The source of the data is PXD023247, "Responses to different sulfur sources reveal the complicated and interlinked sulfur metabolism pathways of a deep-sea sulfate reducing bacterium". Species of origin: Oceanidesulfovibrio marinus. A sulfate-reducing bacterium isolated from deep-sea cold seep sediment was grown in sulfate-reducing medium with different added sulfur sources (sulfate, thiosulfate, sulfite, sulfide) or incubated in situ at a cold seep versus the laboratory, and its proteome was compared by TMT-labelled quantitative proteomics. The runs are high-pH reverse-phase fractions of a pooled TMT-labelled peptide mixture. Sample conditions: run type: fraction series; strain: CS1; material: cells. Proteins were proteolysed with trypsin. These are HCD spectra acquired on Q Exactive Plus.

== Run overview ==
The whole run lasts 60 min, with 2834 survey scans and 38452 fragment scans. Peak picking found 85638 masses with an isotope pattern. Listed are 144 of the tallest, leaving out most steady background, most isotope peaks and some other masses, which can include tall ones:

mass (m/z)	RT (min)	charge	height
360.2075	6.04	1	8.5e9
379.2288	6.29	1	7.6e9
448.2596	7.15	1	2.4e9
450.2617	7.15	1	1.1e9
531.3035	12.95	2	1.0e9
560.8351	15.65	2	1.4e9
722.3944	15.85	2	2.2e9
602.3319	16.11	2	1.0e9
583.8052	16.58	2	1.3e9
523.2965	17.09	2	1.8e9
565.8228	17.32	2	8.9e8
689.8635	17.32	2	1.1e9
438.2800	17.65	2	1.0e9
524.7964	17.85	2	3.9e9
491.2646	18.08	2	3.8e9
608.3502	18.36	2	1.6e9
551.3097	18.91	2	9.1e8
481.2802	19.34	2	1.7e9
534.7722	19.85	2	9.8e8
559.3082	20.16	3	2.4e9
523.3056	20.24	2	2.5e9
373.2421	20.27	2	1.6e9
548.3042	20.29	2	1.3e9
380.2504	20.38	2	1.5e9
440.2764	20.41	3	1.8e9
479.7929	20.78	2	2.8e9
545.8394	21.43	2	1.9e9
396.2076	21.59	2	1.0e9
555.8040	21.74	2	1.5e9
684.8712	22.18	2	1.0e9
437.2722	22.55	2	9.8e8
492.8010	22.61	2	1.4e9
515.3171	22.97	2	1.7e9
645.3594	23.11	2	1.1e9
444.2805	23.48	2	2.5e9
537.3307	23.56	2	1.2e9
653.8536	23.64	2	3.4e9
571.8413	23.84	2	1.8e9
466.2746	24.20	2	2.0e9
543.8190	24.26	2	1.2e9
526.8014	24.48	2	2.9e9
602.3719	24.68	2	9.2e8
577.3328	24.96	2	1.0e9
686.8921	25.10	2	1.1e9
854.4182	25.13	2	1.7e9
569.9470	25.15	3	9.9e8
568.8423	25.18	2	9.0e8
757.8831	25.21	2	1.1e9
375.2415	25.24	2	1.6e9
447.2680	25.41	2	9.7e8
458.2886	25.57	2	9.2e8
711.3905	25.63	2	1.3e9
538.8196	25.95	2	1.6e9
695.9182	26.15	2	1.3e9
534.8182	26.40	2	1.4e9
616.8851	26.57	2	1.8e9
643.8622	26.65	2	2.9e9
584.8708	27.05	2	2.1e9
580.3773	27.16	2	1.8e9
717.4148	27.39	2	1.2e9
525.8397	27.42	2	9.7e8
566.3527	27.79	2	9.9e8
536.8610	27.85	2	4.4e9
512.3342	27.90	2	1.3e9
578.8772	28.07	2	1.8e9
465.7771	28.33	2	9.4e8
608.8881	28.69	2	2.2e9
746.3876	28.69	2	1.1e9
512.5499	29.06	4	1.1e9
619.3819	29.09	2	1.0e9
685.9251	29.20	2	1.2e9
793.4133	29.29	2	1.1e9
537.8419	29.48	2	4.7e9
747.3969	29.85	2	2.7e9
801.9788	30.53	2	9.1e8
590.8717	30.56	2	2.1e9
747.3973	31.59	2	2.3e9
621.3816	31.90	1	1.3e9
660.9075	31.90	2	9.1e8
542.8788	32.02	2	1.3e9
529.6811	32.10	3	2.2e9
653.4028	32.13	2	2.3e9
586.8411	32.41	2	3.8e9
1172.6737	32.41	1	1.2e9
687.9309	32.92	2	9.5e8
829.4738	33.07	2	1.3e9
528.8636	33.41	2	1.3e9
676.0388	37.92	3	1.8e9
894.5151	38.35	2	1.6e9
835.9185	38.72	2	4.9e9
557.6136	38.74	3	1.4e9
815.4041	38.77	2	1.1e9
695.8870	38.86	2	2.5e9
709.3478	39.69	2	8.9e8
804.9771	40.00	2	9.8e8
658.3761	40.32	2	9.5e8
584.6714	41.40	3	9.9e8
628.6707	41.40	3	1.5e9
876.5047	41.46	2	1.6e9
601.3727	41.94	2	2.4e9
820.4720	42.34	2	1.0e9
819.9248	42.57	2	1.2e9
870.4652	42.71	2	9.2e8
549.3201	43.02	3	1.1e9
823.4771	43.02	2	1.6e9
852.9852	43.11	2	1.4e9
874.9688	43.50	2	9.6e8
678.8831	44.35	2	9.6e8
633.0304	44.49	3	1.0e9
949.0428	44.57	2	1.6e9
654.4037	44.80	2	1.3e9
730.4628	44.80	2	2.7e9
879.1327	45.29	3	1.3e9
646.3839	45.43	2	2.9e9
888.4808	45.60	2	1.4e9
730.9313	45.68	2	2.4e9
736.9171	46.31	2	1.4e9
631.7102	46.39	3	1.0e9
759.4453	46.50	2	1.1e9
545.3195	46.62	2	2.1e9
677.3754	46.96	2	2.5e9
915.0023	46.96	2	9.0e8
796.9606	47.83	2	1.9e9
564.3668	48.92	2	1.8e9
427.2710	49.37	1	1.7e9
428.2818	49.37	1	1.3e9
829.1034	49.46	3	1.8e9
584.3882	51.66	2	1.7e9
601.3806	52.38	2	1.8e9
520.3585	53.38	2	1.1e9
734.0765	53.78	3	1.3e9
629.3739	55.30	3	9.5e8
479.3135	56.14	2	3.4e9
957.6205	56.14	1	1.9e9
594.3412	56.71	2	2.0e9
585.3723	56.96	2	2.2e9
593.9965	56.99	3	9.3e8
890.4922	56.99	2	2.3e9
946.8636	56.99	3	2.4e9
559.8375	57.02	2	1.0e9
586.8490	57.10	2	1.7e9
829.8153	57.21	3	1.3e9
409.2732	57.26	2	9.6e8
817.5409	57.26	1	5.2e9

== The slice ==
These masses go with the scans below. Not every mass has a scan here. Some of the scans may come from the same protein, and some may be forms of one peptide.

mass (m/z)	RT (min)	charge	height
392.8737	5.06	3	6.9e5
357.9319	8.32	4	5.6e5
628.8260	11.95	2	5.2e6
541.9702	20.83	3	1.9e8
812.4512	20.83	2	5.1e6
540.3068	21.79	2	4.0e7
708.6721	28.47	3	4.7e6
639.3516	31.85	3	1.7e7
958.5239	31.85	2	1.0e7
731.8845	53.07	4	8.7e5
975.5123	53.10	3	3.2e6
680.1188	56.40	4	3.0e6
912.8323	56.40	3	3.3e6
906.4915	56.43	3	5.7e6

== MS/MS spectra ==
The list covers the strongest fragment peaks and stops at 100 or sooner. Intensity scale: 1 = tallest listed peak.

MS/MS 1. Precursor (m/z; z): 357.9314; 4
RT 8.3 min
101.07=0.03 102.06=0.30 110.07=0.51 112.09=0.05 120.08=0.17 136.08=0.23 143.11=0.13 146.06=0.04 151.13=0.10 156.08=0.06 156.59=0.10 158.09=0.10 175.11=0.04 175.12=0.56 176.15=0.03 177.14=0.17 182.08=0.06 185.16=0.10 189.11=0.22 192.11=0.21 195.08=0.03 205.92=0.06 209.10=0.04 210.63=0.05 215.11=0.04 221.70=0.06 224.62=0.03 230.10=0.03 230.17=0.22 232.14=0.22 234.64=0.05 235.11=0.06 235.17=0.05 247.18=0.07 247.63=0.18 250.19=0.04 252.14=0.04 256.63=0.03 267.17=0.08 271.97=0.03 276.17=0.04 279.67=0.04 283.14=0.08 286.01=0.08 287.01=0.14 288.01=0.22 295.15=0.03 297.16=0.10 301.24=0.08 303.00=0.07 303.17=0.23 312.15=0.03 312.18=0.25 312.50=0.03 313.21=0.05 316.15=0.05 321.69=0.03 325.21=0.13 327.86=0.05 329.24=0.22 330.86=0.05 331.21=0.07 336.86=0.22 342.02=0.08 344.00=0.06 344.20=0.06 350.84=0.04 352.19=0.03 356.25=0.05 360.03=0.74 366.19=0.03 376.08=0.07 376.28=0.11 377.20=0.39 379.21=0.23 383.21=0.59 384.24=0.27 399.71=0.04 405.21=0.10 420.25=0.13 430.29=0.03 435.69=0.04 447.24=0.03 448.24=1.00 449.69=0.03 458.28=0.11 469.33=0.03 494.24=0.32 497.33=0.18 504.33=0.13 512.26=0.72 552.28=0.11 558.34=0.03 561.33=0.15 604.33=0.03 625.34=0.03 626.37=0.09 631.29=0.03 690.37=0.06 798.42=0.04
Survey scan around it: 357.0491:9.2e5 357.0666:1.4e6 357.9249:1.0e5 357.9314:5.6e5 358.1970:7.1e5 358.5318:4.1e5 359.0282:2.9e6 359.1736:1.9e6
First choice: unassigned
Part of the spectrum fits: [TMT6plex]-M[Oxidation]ALEAHR/3 at m/z 358.20, with 175.12: y1; 312.18: y2; 383.21: y3; 448.24: b2; 512.26: y4; 561.33: b3; 625.34: y5; 690.37: b4

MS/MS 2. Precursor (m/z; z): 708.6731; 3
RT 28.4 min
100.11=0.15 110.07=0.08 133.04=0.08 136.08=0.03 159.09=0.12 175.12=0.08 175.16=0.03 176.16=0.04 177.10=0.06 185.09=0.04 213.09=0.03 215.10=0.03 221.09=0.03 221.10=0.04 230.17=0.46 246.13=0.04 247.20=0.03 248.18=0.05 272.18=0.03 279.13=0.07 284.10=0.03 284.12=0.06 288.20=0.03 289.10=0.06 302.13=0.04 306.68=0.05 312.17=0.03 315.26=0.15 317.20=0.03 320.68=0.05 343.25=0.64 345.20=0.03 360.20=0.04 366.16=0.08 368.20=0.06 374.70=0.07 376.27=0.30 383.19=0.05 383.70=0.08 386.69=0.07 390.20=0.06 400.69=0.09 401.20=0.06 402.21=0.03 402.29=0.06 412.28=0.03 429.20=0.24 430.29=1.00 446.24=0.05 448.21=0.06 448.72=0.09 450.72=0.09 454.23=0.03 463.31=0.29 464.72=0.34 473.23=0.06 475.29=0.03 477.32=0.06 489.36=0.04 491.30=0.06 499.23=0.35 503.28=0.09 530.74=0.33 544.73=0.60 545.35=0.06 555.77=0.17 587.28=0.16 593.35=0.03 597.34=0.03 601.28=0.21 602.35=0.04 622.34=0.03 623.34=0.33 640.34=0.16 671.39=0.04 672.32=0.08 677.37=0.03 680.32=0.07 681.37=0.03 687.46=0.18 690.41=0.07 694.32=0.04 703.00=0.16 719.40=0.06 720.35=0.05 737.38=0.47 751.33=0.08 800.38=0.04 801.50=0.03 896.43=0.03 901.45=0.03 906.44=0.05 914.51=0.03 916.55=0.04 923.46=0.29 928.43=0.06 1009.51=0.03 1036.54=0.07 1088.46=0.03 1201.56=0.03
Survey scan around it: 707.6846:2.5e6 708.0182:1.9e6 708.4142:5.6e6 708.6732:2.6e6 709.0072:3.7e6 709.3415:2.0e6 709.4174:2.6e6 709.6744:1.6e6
First choice: [TMT6plex]-C[Carbamidomethyl]IHC[Carbamidomethyl]GAC[Carbamidomethyl]LWNC[Carbamidomethyl]SK[TMT6plex]
Estimated probability: 99%
From: Electron transfer flavoprotein-ubiquinone oxidoreductase (E8L03_08905, A0ABX6NM05)
Annotated peaks: 110.07: imm(H); 133.04: imm(C(cam)); 159.09: imm(W); 230.17: whole tag; 289.10: int C[Carbamidomethyl]GA; 312.17: y3(2+); 320.68: b3(2+); 376.27: y1; 390.20: b1; 400.69: b4(2+); 429.20: b5(2+); 463.31: y2; 464.72: b6(2+); 475.29: a2; 503.28: b2; 544.73: b7(2+); 601.28: b8(2+); 623.34: y3; 640.34: b3; 694.32: b9(2+); 703.00: prec-NH3(3+); 737.38: y4; 751.33: b10(2+); 800.38: b4; 906.44: y5-NH3; 923.46: y5; 928.43: b6; 1036.54: y6; 1088.46: b7; 1201.56: b8

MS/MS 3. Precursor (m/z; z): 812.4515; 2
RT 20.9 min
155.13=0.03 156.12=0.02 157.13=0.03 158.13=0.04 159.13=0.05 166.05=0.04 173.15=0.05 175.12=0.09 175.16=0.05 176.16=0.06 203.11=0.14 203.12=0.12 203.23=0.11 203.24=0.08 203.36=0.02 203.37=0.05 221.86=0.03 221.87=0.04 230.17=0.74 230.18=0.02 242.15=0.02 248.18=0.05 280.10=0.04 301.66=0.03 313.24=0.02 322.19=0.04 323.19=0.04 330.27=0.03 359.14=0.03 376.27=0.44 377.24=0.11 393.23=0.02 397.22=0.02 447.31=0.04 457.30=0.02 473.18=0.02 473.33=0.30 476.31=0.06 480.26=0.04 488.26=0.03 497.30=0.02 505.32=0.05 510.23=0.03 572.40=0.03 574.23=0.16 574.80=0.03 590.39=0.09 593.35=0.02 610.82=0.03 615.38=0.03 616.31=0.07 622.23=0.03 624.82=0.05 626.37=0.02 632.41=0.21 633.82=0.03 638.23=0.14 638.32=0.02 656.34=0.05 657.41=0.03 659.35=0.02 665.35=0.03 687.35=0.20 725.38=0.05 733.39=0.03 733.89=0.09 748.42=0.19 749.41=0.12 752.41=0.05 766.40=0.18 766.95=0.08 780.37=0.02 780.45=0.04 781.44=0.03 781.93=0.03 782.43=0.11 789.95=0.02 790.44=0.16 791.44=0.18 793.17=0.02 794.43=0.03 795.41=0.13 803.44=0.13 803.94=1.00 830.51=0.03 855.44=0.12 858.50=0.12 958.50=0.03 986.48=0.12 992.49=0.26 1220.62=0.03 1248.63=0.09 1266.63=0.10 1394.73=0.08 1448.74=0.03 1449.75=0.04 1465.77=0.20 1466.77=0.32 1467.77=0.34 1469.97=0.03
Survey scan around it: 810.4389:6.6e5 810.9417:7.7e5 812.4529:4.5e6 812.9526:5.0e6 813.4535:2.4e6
First choice: [TMT6plex]-FVRPETC[Carbamidomethyl]EK[TMT6plex]
Estimated probability: 99%
From: Electron transfer flavoprotein-ubiquinone oxidoreductase (E8L03_08905, A0ABX6NM05)
Annotated peaks: 230.17: whole tag; 376.27: y1; 377.24: b1; 476.31: b2; 505.32: y2; 574.80: y7(2+); 615.38: b3-NH3; 624.82: b8(2+); 632.41: b3; 665.35: y3; 766.40: y4; 803.44: prec-H2O(2+); 803.94: prec-NH3(2+); 830.51: a5; 858.50: b5; 992.49: y6; 1248.63: b8

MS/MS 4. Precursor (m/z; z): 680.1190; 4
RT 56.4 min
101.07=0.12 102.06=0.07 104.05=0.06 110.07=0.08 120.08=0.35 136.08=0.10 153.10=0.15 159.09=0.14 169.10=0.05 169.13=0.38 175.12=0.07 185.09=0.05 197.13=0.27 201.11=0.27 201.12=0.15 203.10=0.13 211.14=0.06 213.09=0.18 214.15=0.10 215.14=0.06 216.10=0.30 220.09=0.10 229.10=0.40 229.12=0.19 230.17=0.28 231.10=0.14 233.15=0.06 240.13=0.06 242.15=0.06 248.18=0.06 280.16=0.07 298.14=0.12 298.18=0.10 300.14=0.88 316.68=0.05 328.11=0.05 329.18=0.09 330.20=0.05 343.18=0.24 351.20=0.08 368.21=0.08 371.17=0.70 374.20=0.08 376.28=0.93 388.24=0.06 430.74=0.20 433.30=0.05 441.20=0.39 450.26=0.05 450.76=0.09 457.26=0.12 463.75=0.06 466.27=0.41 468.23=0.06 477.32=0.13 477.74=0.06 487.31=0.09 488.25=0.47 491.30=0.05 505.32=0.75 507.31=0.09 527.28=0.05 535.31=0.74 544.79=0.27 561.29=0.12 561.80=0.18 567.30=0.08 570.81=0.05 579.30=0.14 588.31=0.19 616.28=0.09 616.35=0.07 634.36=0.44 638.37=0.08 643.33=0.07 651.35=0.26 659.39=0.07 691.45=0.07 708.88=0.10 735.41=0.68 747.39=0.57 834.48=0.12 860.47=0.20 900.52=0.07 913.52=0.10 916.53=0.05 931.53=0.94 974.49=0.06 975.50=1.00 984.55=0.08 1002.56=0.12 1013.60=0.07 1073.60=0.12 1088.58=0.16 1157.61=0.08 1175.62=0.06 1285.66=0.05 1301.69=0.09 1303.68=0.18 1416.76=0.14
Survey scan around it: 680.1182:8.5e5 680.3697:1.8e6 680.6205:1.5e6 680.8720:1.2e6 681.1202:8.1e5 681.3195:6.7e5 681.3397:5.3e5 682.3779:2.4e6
First choice: [TMT6plex]-ASFPDLDLSQIPMAAPVTEEK[TMT6plex]
Estimated probability: 99%
From: Electron transfer flavoprotein-ubiquinone oxidoreductase (E8L03_08905, A0ABX6NM05)
Annotated peaks: 101.07: imm(Q); 102.06: imm(E); 104.05: imm(M); 120.08: imm(F); 169.10: int AP; 169.13: int PV-CO; 185.09: int PD-CO; 197.13: int PV; 201.11: int PM-CO; 201.12: int LS; 203.10: int TE-CO; 211.14: int IP; 213.09: int PD; 214.15: int QI-CO; 216.10: int SQ; 229.10: int PM; 229.12: int DL; 230.17: whole tag; 231.10: int TE; 240.13: int AAP; 242.15: int QI; 280.16: int PVT-H2O; 298.18: int PVT; 300.14: int PMA; 329.18: int LSQ; 368.21: y4(2+); 371.17: int PMAA; 376.28: y1; 388.24: b2; 441.20: int PDLD; 457.26: y6-H2O(2+); 466.27: y6(2+); 468.23: int PMAAP; 487.31: y2-H2O; 505.32: y2; 507.31: a3; 535.31: b3; 567.30: int PMAAPV; 616.35: y3-H2O; 634.36: y3; 651.35: y10(2+); 735.41: y4; 747.39: b5; 834.48: y5; 860.47: b6; 913.52: y6-H2O; 931.53: y6; 975.50: b7; 984.55: y7-H2O; 1002.56: y7; 1073.60: y8; 1088.58: b8; 1157.61: b9-H2O; 1175.62: b9; 1285.66: b10-H2O; 1301.69: y10; 1303.68: b10; 1416.76: b11

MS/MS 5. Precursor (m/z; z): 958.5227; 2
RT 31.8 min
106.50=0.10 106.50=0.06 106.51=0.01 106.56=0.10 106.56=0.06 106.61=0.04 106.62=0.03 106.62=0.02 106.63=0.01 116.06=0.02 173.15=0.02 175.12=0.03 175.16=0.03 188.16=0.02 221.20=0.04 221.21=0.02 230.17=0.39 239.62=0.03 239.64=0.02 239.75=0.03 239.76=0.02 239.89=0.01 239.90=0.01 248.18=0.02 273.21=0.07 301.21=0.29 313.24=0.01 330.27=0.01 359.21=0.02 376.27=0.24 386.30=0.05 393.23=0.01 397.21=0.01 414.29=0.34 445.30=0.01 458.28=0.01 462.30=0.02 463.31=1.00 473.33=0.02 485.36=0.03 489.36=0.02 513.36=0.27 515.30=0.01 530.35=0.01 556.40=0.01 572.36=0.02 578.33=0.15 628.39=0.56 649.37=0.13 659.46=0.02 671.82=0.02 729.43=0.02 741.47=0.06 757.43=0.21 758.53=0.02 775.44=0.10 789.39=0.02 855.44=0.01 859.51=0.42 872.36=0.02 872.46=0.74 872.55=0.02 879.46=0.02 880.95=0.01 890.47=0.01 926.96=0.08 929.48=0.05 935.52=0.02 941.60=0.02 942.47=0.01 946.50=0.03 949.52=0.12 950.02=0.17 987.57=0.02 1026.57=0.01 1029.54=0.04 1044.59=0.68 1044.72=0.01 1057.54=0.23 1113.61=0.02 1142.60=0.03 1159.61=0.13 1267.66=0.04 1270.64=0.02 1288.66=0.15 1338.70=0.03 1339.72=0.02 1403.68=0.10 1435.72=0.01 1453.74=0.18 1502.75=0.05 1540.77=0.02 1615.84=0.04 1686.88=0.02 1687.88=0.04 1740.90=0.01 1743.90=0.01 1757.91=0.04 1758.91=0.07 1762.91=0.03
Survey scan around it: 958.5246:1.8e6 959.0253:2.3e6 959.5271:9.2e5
First choice: [TMT6plex]-ALVDEN[Deamidated]GQPLADSK[TMT6plex]
Estimated probability: 99%
From: Electron transfer flavoprotein-ubiquinone oxidoreductase (E8L03_08905, A0ABX6NM05)
Annotated peaks: 230.17: whole tag; 273.21: a1; 301.21: b1; 376.27: y1; 386.30: a2; 397.21: int PLAD; 414.29: b2; 445.30: y2-H2O; 463.31: y2; 485.36: a3; 513.36: b3; 578.33: y3; 628.39: b4; 649.37: y4; 729.43: a5; 757.43: b5; 859.51: y6; 872.46: b6; 929.48: b7; 949.52: prec-H2O(2+); 950.02: prec-H2O(2+)+i; 987.57: y7; 1026.57: y8-H2O; 1029.54: a8; 1044.59: y8; 1057.54: b8; 1159.61: y9; 1267.66: b10; 1270.64: y10-H2O; 1288.66: y10; 1403.68: y11; 1435.72: b12-H2O; 1453.74: b12; 1502.75: y12; 1540.77: b13; 1615.84: y13

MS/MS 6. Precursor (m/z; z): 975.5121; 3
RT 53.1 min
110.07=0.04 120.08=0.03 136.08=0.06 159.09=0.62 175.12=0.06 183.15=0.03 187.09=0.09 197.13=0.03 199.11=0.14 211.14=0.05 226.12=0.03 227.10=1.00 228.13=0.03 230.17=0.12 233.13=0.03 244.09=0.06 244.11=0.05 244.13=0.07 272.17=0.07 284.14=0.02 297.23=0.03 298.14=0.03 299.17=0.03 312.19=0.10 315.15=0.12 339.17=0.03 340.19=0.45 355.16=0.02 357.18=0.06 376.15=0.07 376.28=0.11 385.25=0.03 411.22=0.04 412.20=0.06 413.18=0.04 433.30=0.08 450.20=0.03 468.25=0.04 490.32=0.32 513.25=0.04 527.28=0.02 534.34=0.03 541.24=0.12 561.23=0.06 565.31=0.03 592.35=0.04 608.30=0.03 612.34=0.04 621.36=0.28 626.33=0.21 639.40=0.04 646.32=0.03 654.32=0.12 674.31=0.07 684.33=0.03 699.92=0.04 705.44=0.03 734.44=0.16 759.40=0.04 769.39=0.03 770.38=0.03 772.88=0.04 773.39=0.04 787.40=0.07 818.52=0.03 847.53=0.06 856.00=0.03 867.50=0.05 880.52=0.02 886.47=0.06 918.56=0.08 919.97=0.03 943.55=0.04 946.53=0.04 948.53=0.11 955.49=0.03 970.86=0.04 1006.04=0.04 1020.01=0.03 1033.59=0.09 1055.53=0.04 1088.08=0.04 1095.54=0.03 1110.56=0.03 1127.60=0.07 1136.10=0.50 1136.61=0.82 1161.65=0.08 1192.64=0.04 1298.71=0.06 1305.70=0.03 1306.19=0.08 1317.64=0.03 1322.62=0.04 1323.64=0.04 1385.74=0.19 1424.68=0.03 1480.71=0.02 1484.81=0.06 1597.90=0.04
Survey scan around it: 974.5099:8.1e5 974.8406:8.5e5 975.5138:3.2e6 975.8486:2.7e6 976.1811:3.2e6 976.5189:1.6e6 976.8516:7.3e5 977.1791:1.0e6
First choice: AGWPEIPYDGQLLVSHQDALLMGGK[TMT6plex]
Estimated probability: 99%
From: Electron transfer flavoprotein-ubiquinone oxidoreductase (E8L03_08905, A0ABX6NM05)
Annotated peaks: 110.07: imm(H); 136.08: imm(Y); 159.09: imm(W); 230.17: whole tag; 299.17: int GQL; 315.15: b3; 340.19: int PEI; 376.15: int PYD; 376.28: y1; 412.20: b4; 433.30: y2; 490.32: y3; 513.25: a5; 541.24: b5; 561.23: int PYDGQ; 621.36: y4; 626.33: a6; 654.32: b6; 674.31: int PYDGQL; 734.44: y5; 847.53: y6; 856.00: y14(2+); 918.56: y7; 948.53: y16(2+); 1006.04: y17(2+); 1033.59: y8; 1127.60: y19-NH3(2+); 1136.10: y19(2+); 1136.61: y19(2+)+i; 1161.65: y9; 1192.64: y20(2+); 1298.71: y10; 1305.70: y22(2+); 1306.19: y22(2+)+i; 1385.74: y11; 1484.81: y12; 1597.90: y13

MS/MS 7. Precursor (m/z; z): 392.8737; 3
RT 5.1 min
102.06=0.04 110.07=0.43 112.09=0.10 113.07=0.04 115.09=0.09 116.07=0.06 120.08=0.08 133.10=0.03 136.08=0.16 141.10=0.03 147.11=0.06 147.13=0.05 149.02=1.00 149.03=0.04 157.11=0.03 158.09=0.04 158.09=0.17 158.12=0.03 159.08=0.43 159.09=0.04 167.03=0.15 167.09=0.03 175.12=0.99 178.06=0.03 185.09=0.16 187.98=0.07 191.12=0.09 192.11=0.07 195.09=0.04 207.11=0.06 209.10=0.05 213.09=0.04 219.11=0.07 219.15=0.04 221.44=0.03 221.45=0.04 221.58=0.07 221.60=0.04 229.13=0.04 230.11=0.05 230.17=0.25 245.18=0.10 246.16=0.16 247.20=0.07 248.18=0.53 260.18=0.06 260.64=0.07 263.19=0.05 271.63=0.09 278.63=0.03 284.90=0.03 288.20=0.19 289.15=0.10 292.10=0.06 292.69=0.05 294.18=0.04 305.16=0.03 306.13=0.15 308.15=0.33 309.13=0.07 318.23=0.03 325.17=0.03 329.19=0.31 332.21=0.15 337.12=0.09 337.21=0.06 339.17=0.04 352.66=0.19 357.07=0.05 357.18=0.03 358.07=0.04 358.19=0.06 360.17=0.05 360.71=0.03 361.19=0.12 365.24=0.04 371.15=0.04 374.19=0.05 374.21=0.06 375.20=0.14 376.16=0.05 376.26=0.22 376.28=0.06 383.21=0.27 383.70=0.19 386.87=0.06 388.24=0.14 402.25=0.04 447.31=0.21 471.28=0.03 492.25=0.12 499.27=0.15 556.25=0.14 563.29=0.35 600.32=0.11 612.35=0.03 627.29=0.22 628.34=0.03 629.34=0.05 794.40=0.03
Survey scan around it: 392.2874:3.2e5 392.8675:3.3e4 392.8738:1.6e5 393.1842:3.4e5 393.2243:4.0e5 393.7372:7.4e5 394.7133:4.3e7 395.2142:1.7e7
First choice: [TMT6plex]-GTPDGHHAR
Estimated probability: 99%
From: Electron transfer flavoprotein-ubiquinone oxidoreductase (E8L03_08905, A0ABX6NM05)
Annotated peaks: 110.07: imm(H); 112.09: imm(R-NH3); 157.11: y1-H2O; 158.09: y1-NH3; 175.12: y1; 192.11: y3(2+); 229.13: y2-NH3; 230.17: whole tag; 246.16: y2; 260.64: y4(2+); 289.15: y5(2+); 383.21: y3; 386.87: prec-H2O(3+); 388.24: b2; 600.32: b4; 794.40: b6

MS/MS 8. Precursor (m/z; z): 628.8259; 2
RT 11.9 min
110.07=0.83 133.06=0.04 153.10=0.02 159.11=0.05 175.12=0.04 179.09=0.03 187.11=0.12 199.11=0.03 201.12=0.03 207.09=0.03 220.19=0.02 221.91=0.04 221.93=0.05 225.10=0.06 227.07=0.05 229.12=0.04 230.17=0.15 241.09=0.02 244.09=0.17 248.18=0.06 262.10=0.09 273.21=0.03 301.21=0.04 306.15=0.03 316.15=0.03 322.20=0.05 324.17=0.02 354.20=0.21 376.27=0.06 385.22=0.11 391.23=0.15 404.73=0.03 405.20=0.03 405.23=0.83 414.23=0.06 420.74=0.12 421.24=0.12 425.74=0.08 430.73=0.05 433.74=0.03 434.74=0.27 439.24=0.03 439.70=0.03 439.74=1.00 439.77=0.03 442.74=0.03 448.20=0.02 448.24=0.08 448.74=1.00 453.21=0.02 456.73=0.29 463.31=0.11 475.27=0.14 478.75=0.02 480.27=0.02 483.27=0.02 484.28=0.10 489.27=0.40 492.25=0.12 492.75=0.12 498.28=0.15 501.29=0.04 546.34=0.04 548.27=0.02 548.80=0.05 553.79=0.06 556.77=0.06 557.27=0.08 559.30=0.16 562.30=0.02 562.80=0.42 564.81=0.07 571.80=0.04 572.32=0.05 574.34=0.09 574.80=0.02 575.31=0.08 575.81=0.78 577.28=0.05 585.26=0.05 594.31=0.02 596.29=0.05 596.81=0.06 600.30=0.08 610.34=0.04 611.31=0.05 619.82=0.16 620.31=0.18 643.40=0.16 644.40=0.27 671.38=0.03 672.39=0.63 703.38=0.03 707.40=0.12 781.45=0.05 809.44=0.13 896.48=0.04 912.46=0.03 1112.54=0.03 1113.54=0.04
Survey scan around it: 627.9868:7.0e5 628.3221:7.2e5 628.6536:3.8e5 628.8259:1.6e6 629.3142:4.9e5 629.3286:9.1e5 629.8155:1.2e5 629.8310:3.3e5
First choice: [TMT6plex]-AGSGGLHSVEN
Estimated probability: 99%
From: Electron transfer flavoprotein-ubiquinone oxidoreductase (E8L03_08905, A0ABX6NM05)
Annotated peaks: 110.07: imm(H); 133.06: y1; 159.11: int SV-CO; 187.11: int SV; 201.12: int VE-CO; 207.09: int HS-H2O; 225.10: int HS; 229.12: int VE; 230.17: whole tag; 244.09: y2-H2O; 262.10: y2; 273.21: a1; 301.21: b1; 306.15: int HSV-H2O; 316.15: int SVE; 324.17: int HSV; 405.23: b7(2+); 439.74: b8-H2O(2+); 448.20: y4; 448.74: b8(2+); 453.21: int HSVE; 489.27: b9-H2O(2+); 498.28: b9(2+); 553.79: b10-H2O(2+); 559.30: b5; 562.80: b10(2+); 585.26: y5; 619.82: prec-H2O(2+); 620.31: prec-NH3(2+); 644.40: a6; 672.39: b6; 781.45: a7; 809.44: b7; 896.48: b8

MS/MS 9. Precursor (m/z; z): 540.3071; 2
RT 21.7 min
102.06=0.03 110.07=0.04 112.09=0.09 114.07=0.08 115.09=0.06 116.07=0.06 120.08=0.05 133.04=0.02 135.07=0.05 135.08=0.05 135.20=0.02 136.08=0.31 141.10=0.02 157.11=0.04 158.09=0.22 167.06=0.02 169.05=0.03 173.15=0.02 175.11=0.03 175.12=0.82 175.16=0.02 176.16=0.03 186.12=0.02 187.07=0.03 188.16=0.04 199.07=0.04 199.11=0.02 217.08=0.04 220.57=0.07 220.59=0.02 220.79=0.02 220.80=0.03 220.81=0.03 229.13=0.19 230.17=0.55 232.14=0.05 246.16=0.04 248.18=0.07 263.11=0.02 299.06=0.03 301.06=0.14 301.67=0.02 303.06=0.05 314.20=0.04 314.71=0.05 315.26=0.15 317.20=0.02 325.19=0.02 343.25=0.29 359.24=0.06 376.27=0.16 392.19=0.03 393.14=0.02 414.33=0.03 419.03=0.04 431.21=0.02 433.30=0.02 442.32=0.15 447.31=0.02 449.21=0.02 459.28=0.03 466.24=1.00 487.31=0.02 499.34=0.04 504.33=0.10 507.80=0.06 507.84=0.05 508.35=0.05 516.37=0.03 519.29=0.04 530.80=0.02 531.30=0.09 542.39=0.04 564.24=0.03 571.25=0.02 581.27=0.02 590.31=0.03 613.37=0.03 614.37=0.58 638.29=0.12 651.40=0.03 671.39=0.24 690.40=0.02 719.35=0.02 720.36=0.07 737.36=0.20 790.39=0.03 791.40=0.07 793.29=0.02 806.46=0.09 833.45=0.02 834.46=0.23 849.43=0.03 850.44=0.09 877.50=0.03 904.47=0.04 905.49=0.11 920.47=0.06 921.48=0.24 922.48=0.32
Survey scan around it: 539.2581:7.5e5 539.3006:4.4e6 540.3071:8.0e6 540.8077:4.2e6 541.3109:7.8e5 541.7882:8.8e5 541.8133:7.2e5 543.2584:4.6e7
First choice: [TMT6plex]-LVGDGYAR
Estimated probability: 99%
From: Electron transfer flavoprotein-ubiquinone oxidoreductase (E8L03_08905, A0ABX6NM05)
Annotated peaks: 112.09: imm(R-NH3); 136.08: imm(Y); 157.11: y1-H2O; 158.09: y1-NH3; 175.12: y1; 229.13: y2-NH3; 230.17: whole tag; 246.16: y2; 315.26: a1; 343.25: b1; 392.19: y3-NH3; 393.14: int GDGY; 414.33: a2; 442.32: b2; 449.21: y4-NH3; 466.24: y4; 499.34: b3; 531.30: prec-H2O(2+); 564.24: y5-NH3; 581.27: y5; 614.37: b4; 638.29: y6; 671.39: b5; 737.36: y7; 806.46: a6; 834.46: b6; 877.50: a7; 905.49: b7

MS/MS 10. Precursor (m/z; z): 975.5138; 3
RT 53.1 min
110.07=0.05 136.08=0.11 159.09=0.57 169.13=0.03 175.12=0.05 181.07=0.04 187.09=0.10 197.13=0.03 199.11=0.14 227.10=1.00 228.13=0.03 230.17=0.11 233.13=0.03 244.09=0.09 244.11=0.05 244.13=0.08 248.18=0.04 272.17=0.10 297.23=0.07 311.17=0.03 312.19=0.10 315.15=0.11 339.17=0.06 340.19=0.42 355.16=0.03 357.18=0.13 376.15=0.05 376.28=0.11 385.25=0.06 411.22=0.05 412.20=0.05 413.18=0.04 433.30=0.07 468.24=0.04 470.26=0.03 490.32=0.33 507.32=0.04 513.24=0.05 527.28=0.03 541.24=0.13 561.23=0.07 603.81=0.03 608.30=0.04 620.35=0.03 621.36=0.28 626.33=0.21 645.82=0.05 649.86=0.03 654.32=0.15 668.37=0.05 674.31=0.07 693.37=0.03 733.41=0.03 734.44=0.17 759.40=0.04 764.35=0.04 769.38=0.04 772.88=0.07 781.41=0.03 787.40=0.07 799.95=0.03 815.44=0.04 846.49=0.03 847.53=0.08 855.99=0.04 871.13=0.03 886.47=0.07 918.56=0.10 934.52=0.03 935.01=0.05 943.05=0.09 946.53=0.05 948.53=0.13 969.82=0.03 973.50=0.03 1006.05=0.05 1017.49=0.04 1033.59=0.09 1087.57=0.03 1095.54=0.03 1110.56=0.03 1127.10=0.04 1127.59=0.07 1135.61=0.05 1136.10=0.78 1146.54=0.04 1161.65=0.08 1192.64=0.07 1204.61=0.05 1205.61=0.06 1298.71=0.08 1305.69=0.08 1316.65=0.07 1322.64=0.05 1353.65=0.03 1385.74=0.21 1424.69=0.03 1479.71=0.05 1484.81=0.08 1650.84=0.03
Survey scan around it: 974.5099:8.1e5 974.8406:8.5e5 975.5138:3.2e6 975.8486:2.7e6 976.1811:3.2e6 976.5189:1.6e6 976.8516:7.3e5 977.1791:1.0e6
The same precursor as scan 6 and at about the same time. The peaks in common include scan 6's y11, y12, y14(2+), y16(2+), y17(2+), y19(2+), y20(2+) and y22(2+).
First choice: AGWPEIPYDGQLLVSHQDALLMGGK[TMT6plex]
Estimated probability: 99%
From: Electron transfer flavoprotein-ubiquinone oxidoreductase (E8L03_08905, A0ABX6NM05)
Annotated peaks: 110.07: imm(H); 136.08: imm(Y); 159.09: imm(W); 199.11: int PE-CO; 227.10: int PE; 230.17: whole tag; 244.09: int QD; 244.11: int GW; 315.15: b3; 340.19: int PEI; 376.15: int PYD; 376.28: y1; 412.20: b4; 413.18: int WPE; 433.30: y2; 490.32: y3; 513.24: a5; 541.24: b5; 561.23: int PYDGQ; 621.36: y4; 626.33: a6; 649.86: y10(2+); 654.32: b6; 674.31: int PYDGQL; 693.37: y11(2+); 734.44: y5; 847.53: y6; 855.99: y14(2+); 918.56: y7; 948.53: y16(2+); 1006.05: y17(2+); 1033.59: y8; 1087.57: y18(2+); 1127.10: y19-H2O(2+); 1127.59: y19-NH3(2+); 1136.10: y19(2+); 1161.65: y9; 1192.64: y20(2+); 1298.71: y10; 1305.69: y22(2+); 1385.74: y11; 1484.81: y12

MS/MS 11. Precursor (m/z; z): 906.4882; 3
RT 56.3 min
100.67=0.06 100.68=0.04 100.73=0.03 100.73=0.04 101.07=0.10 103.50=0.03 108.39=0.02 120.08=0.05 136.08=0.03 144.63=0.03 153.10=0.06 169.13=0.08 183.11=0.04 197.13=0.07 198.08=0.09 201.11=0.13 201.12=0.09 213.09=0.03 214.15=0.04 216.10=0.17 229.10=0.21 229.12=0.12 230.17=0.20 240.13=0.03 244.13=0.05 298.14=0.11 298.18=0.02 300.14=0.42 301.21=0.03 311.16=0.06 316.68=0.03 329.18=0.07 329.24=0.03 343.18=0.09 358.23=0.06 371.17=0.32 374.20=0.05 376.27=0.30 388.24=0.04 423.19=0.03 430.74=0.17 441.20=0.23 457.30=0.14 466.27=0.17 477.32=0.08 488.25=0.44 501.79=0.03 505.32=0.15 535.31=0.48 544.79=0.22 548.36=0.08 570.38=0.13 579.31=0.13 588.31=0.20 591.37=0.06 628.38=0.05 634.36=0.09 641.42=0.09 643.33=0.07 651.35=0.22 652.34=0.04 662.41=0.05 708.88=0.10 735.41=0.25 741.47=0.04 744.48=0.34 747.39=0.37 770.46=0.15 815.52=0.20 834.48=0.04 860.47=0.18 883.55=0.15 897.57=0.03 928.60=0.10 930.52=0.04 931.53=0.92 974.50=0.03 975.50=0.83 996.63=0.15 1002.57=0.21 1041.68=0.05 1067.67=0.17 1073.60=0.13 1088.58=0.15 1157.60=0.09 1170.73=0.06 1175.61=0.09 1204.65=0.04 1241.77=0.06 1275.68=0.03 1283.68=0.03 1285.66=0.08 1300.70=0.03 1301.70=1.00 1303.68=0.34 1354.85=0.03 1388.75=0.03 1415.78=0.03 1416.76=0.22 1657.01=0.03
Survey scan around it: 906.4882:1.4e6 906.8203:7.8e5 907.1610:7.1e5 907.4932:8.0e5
The same neutral mass as scan 4, at another charge and at about the same time. Shared peaks include scan 4's y4, y5, y6, y6(2+), y7, y8, y10 and y10(2+).
First choice: [TMT6plex]-ASFPDLDLSQIPMAAPVTEEK[TMT6plex]
Estimated probability: 99%
From: Electron transfer flavoprotein-ubiquinone oxidoreductase (E8L03_08905, A0ABX6NM05)
Annotated peaks: 101.07: imm(Q); 120.08: imm(F); 169.13: int PV-CO; 183.11: int LS-H2O; 197.13: int PV; 201.11: int PM-CO; 201.12: int LS; 213.09: int PD; 216.10: int SQ; 229.10: int PM; 229.12: int DL; 230.17: whole tag; 240.13: int AAP; 298.18: int PVT; 300.14: int PMA; 301.21: b1; 329.18: int LSQ; 371.17: int PMAA; 376.27: y1; 388.24: b2; 441.20: int PDLD; 466.27: y6(2+); 501.79: y7(2+); 505.32: y2; 535.31: b3; 634.36: y3; 651.35: y10(2+); 735.41: y4; 747.39: b5; 834.48: y5; 860.47: b6; 931.53: y6; 975.50: b7; 1002.57: y7; 1073.60: y8; 1088.58: b8; 1157.60: b9-H2O; 1175.61: b9; 1204.65: y9; 1275.68: a10; 1283.68: y10-H2O; 1285.66: b10-H2O; 1301.70: y10; 1303.68: b10; 1416.76: b11
Likely co-fragmented peptide: [TMT6plex]-GAVLAELIAPVATK[TMT6plex]/2 at m/z 906.08, with 358.23: b2; 457.30: b3; 477.32: y2; 548.36: y3; 570.38: b4; 641.42: b5; 744.48: y5; 770.46: b6; 815.52: y6; 883.55: b7; 928.60: y7; 996.63: b8; 1041.68: y8; 1067.67: b9; 1170.73: y9; 1241.77: y10; 1354.85: y11

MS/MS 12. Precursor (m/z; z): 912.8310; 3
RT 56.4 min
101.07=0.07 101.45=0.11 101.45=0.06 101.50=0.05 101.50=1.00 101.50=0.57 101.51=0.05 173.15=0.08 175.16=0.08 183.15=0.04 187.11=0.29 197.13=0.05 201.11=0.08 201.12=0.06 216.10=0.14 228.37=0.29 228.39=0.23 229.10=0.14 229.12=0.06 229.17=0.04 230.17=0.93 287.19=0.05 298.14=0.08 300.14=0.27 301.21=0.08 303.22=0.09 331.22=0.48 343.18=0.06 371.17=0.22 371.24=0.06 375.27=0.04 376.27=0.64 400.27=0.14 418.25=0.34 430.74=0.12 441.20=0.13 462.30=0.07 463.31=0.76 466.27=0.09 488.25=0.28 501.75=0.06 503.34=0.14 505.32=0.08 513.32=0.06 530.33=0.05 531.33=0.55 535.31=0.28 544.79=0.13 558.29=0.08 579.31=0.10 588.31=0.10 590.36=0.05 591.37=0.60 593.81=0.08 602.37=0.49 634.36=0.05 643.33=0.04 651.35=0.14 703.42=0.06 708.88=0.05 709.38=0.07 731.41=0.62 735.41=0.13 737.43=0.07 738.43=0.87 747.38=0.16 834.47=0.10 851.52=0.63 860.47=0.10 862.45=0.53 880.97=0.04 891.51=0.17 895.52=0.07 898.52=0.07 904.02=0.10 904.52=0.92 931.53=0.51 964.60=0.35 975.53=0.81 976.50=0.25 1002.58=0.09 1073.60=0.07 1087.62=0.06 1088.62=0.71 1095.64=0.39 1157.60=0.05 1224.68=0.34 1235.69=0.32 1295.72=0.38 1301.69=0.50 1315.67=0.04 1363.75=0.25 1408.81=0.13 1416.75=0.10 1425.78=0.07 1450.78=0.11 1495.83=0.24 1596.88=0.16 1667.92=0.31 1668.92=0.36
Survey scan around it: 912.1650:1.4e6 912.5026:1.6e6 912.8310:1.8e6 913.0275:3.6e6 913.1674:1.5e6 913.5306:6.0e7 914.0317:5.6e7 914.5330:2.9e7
First choice: [TMT6plex]-ASFPDLDLSQIPM[Oxidation]AAPVTEEK[TMT6plex] as its M+3 isotope
Estimated probability: 90%
From: Electron transfer flavoprotein-ubiquinone oxidoreductase (E8L03_08905, A0ABX6NM05)
Annotated peaks: 101.07: imm(Q); 230.17: whole tag; 301.21: b1; 376.27: y1; 466.27: y6(2+); 505.32: y2; 535.31: b3; 634.36: y3; 735.41: y4; 747.38: b5; 834.47: y5; 860.47: b6; 931.53: y6; 1073.60: y8; 1157.60: b9-H2O; 1416.75: b11

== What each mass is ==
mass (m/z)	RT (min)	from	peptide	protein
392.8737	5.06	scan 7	[TMT6plex]-GTPDGHHAR	Electron transfer flavoprotein-ubiquinone oxidoreductase (A0ABX6NM05)
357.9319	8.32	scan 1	unlabelled	-
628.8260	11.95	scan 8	[TMT6plex]-AGSGGLHSVEN	Electron transfer flavoprotein-ubiquinone oxidoreductase (A0ABX6NM05)
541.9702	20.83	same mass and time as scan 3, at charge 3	[TMT6plex]-FVRPETC[Carbamidomethyl]EK[TMT6plex]	Electron transfer flavoprotein-ubiquinone oxidoreductase (A0ABX6NM05)
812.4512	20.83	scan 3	[TMT6plex]-FVRPETC[Carbamidomethyl]EK[TMT6plex]	Electron transfer flavoprotein-ubiquinone oxidoreductase (A0ABX6NM05)
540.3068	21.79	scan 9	[TMT6plex]-LVGDGYAR	Electron transfer flavoprotein-ubiquinone oxidoreductase (A0ABX6NM05)
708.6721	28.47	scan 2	[TMT6plex]-C[Carbamidomethyl]IHC[Carbamidomethyl]GAC[Carbamidomethyl]LWNC[Carbamidomethyl]SK[TMT6plex]	Electron transfer flavoprotein-ubiquinone oxidoreductase (A0ABX6NM05)
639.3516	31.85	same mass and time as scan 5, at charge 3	[TMT6plex]-ALVDEN[Deamidated]GQPLADSK[TMT6plex]	Electron transfer flavoprotein-ubiquinone oxidoreductase (A0ABX6NM05)
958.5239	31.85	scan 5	[TMT6plex]-ALVDEN[Deamidated]GQPLADSK[TMT6plex]	Electron transfer flavoprotein-ubiquinone oxidoreductase (A0ABX6NM05)
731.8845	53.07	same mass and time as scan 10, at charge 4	AGWPEIPYDGQLLVSHQDALLMGGK[TMT6plex]	Electron transfer flavoprotein-ubiquinone oxidoreductase (A0ABX6NM05)
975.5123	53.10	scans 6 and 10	AGWPEIPYDGQLLVSHQDALLMGGK[TMT6plex]	Electron transfer flavoprotein-ubiquinone oxidoreductase (A0ABX6NM05)
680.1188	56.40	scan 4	[TMT6plex]-ASFPDLDLSQIPMAAPVTEEK[TMT6plex]	Electron transfer flavoprotein-ubiquinone oxidoreductase (A0ABX6NM05)
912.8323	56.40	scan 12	[TMT6plex]-ASFPDLDLSQIPM[Oxidation]AAPVTEEK[TMT6plex] as its M+3 isotope	Electron transfer flavoprotein-ubiquinone oxidoreductase (A0ABX6NM05)
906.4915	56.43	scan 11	[TMT6plex]-ASFPDLDLSQIPMAAPVTEEK[TMT6plex]	Electron transfer flavoprotein-ubiquinone oxidoreductase (A0ABX6NM05)

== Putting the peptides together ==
- Scans 2, 3, 4, 5, 6, 7, 8, 9, 10, 11 and 12: 8 peptides of Electron transfer flavoprotein-ubiquinone oxidoreductase (E8L03_08905, A0ABX6NM05). These scans cover residues 24-37, 71-91, 230-238, 342-349, 493-517, 530-538, 569-581 and 596-606 of its 606 residues.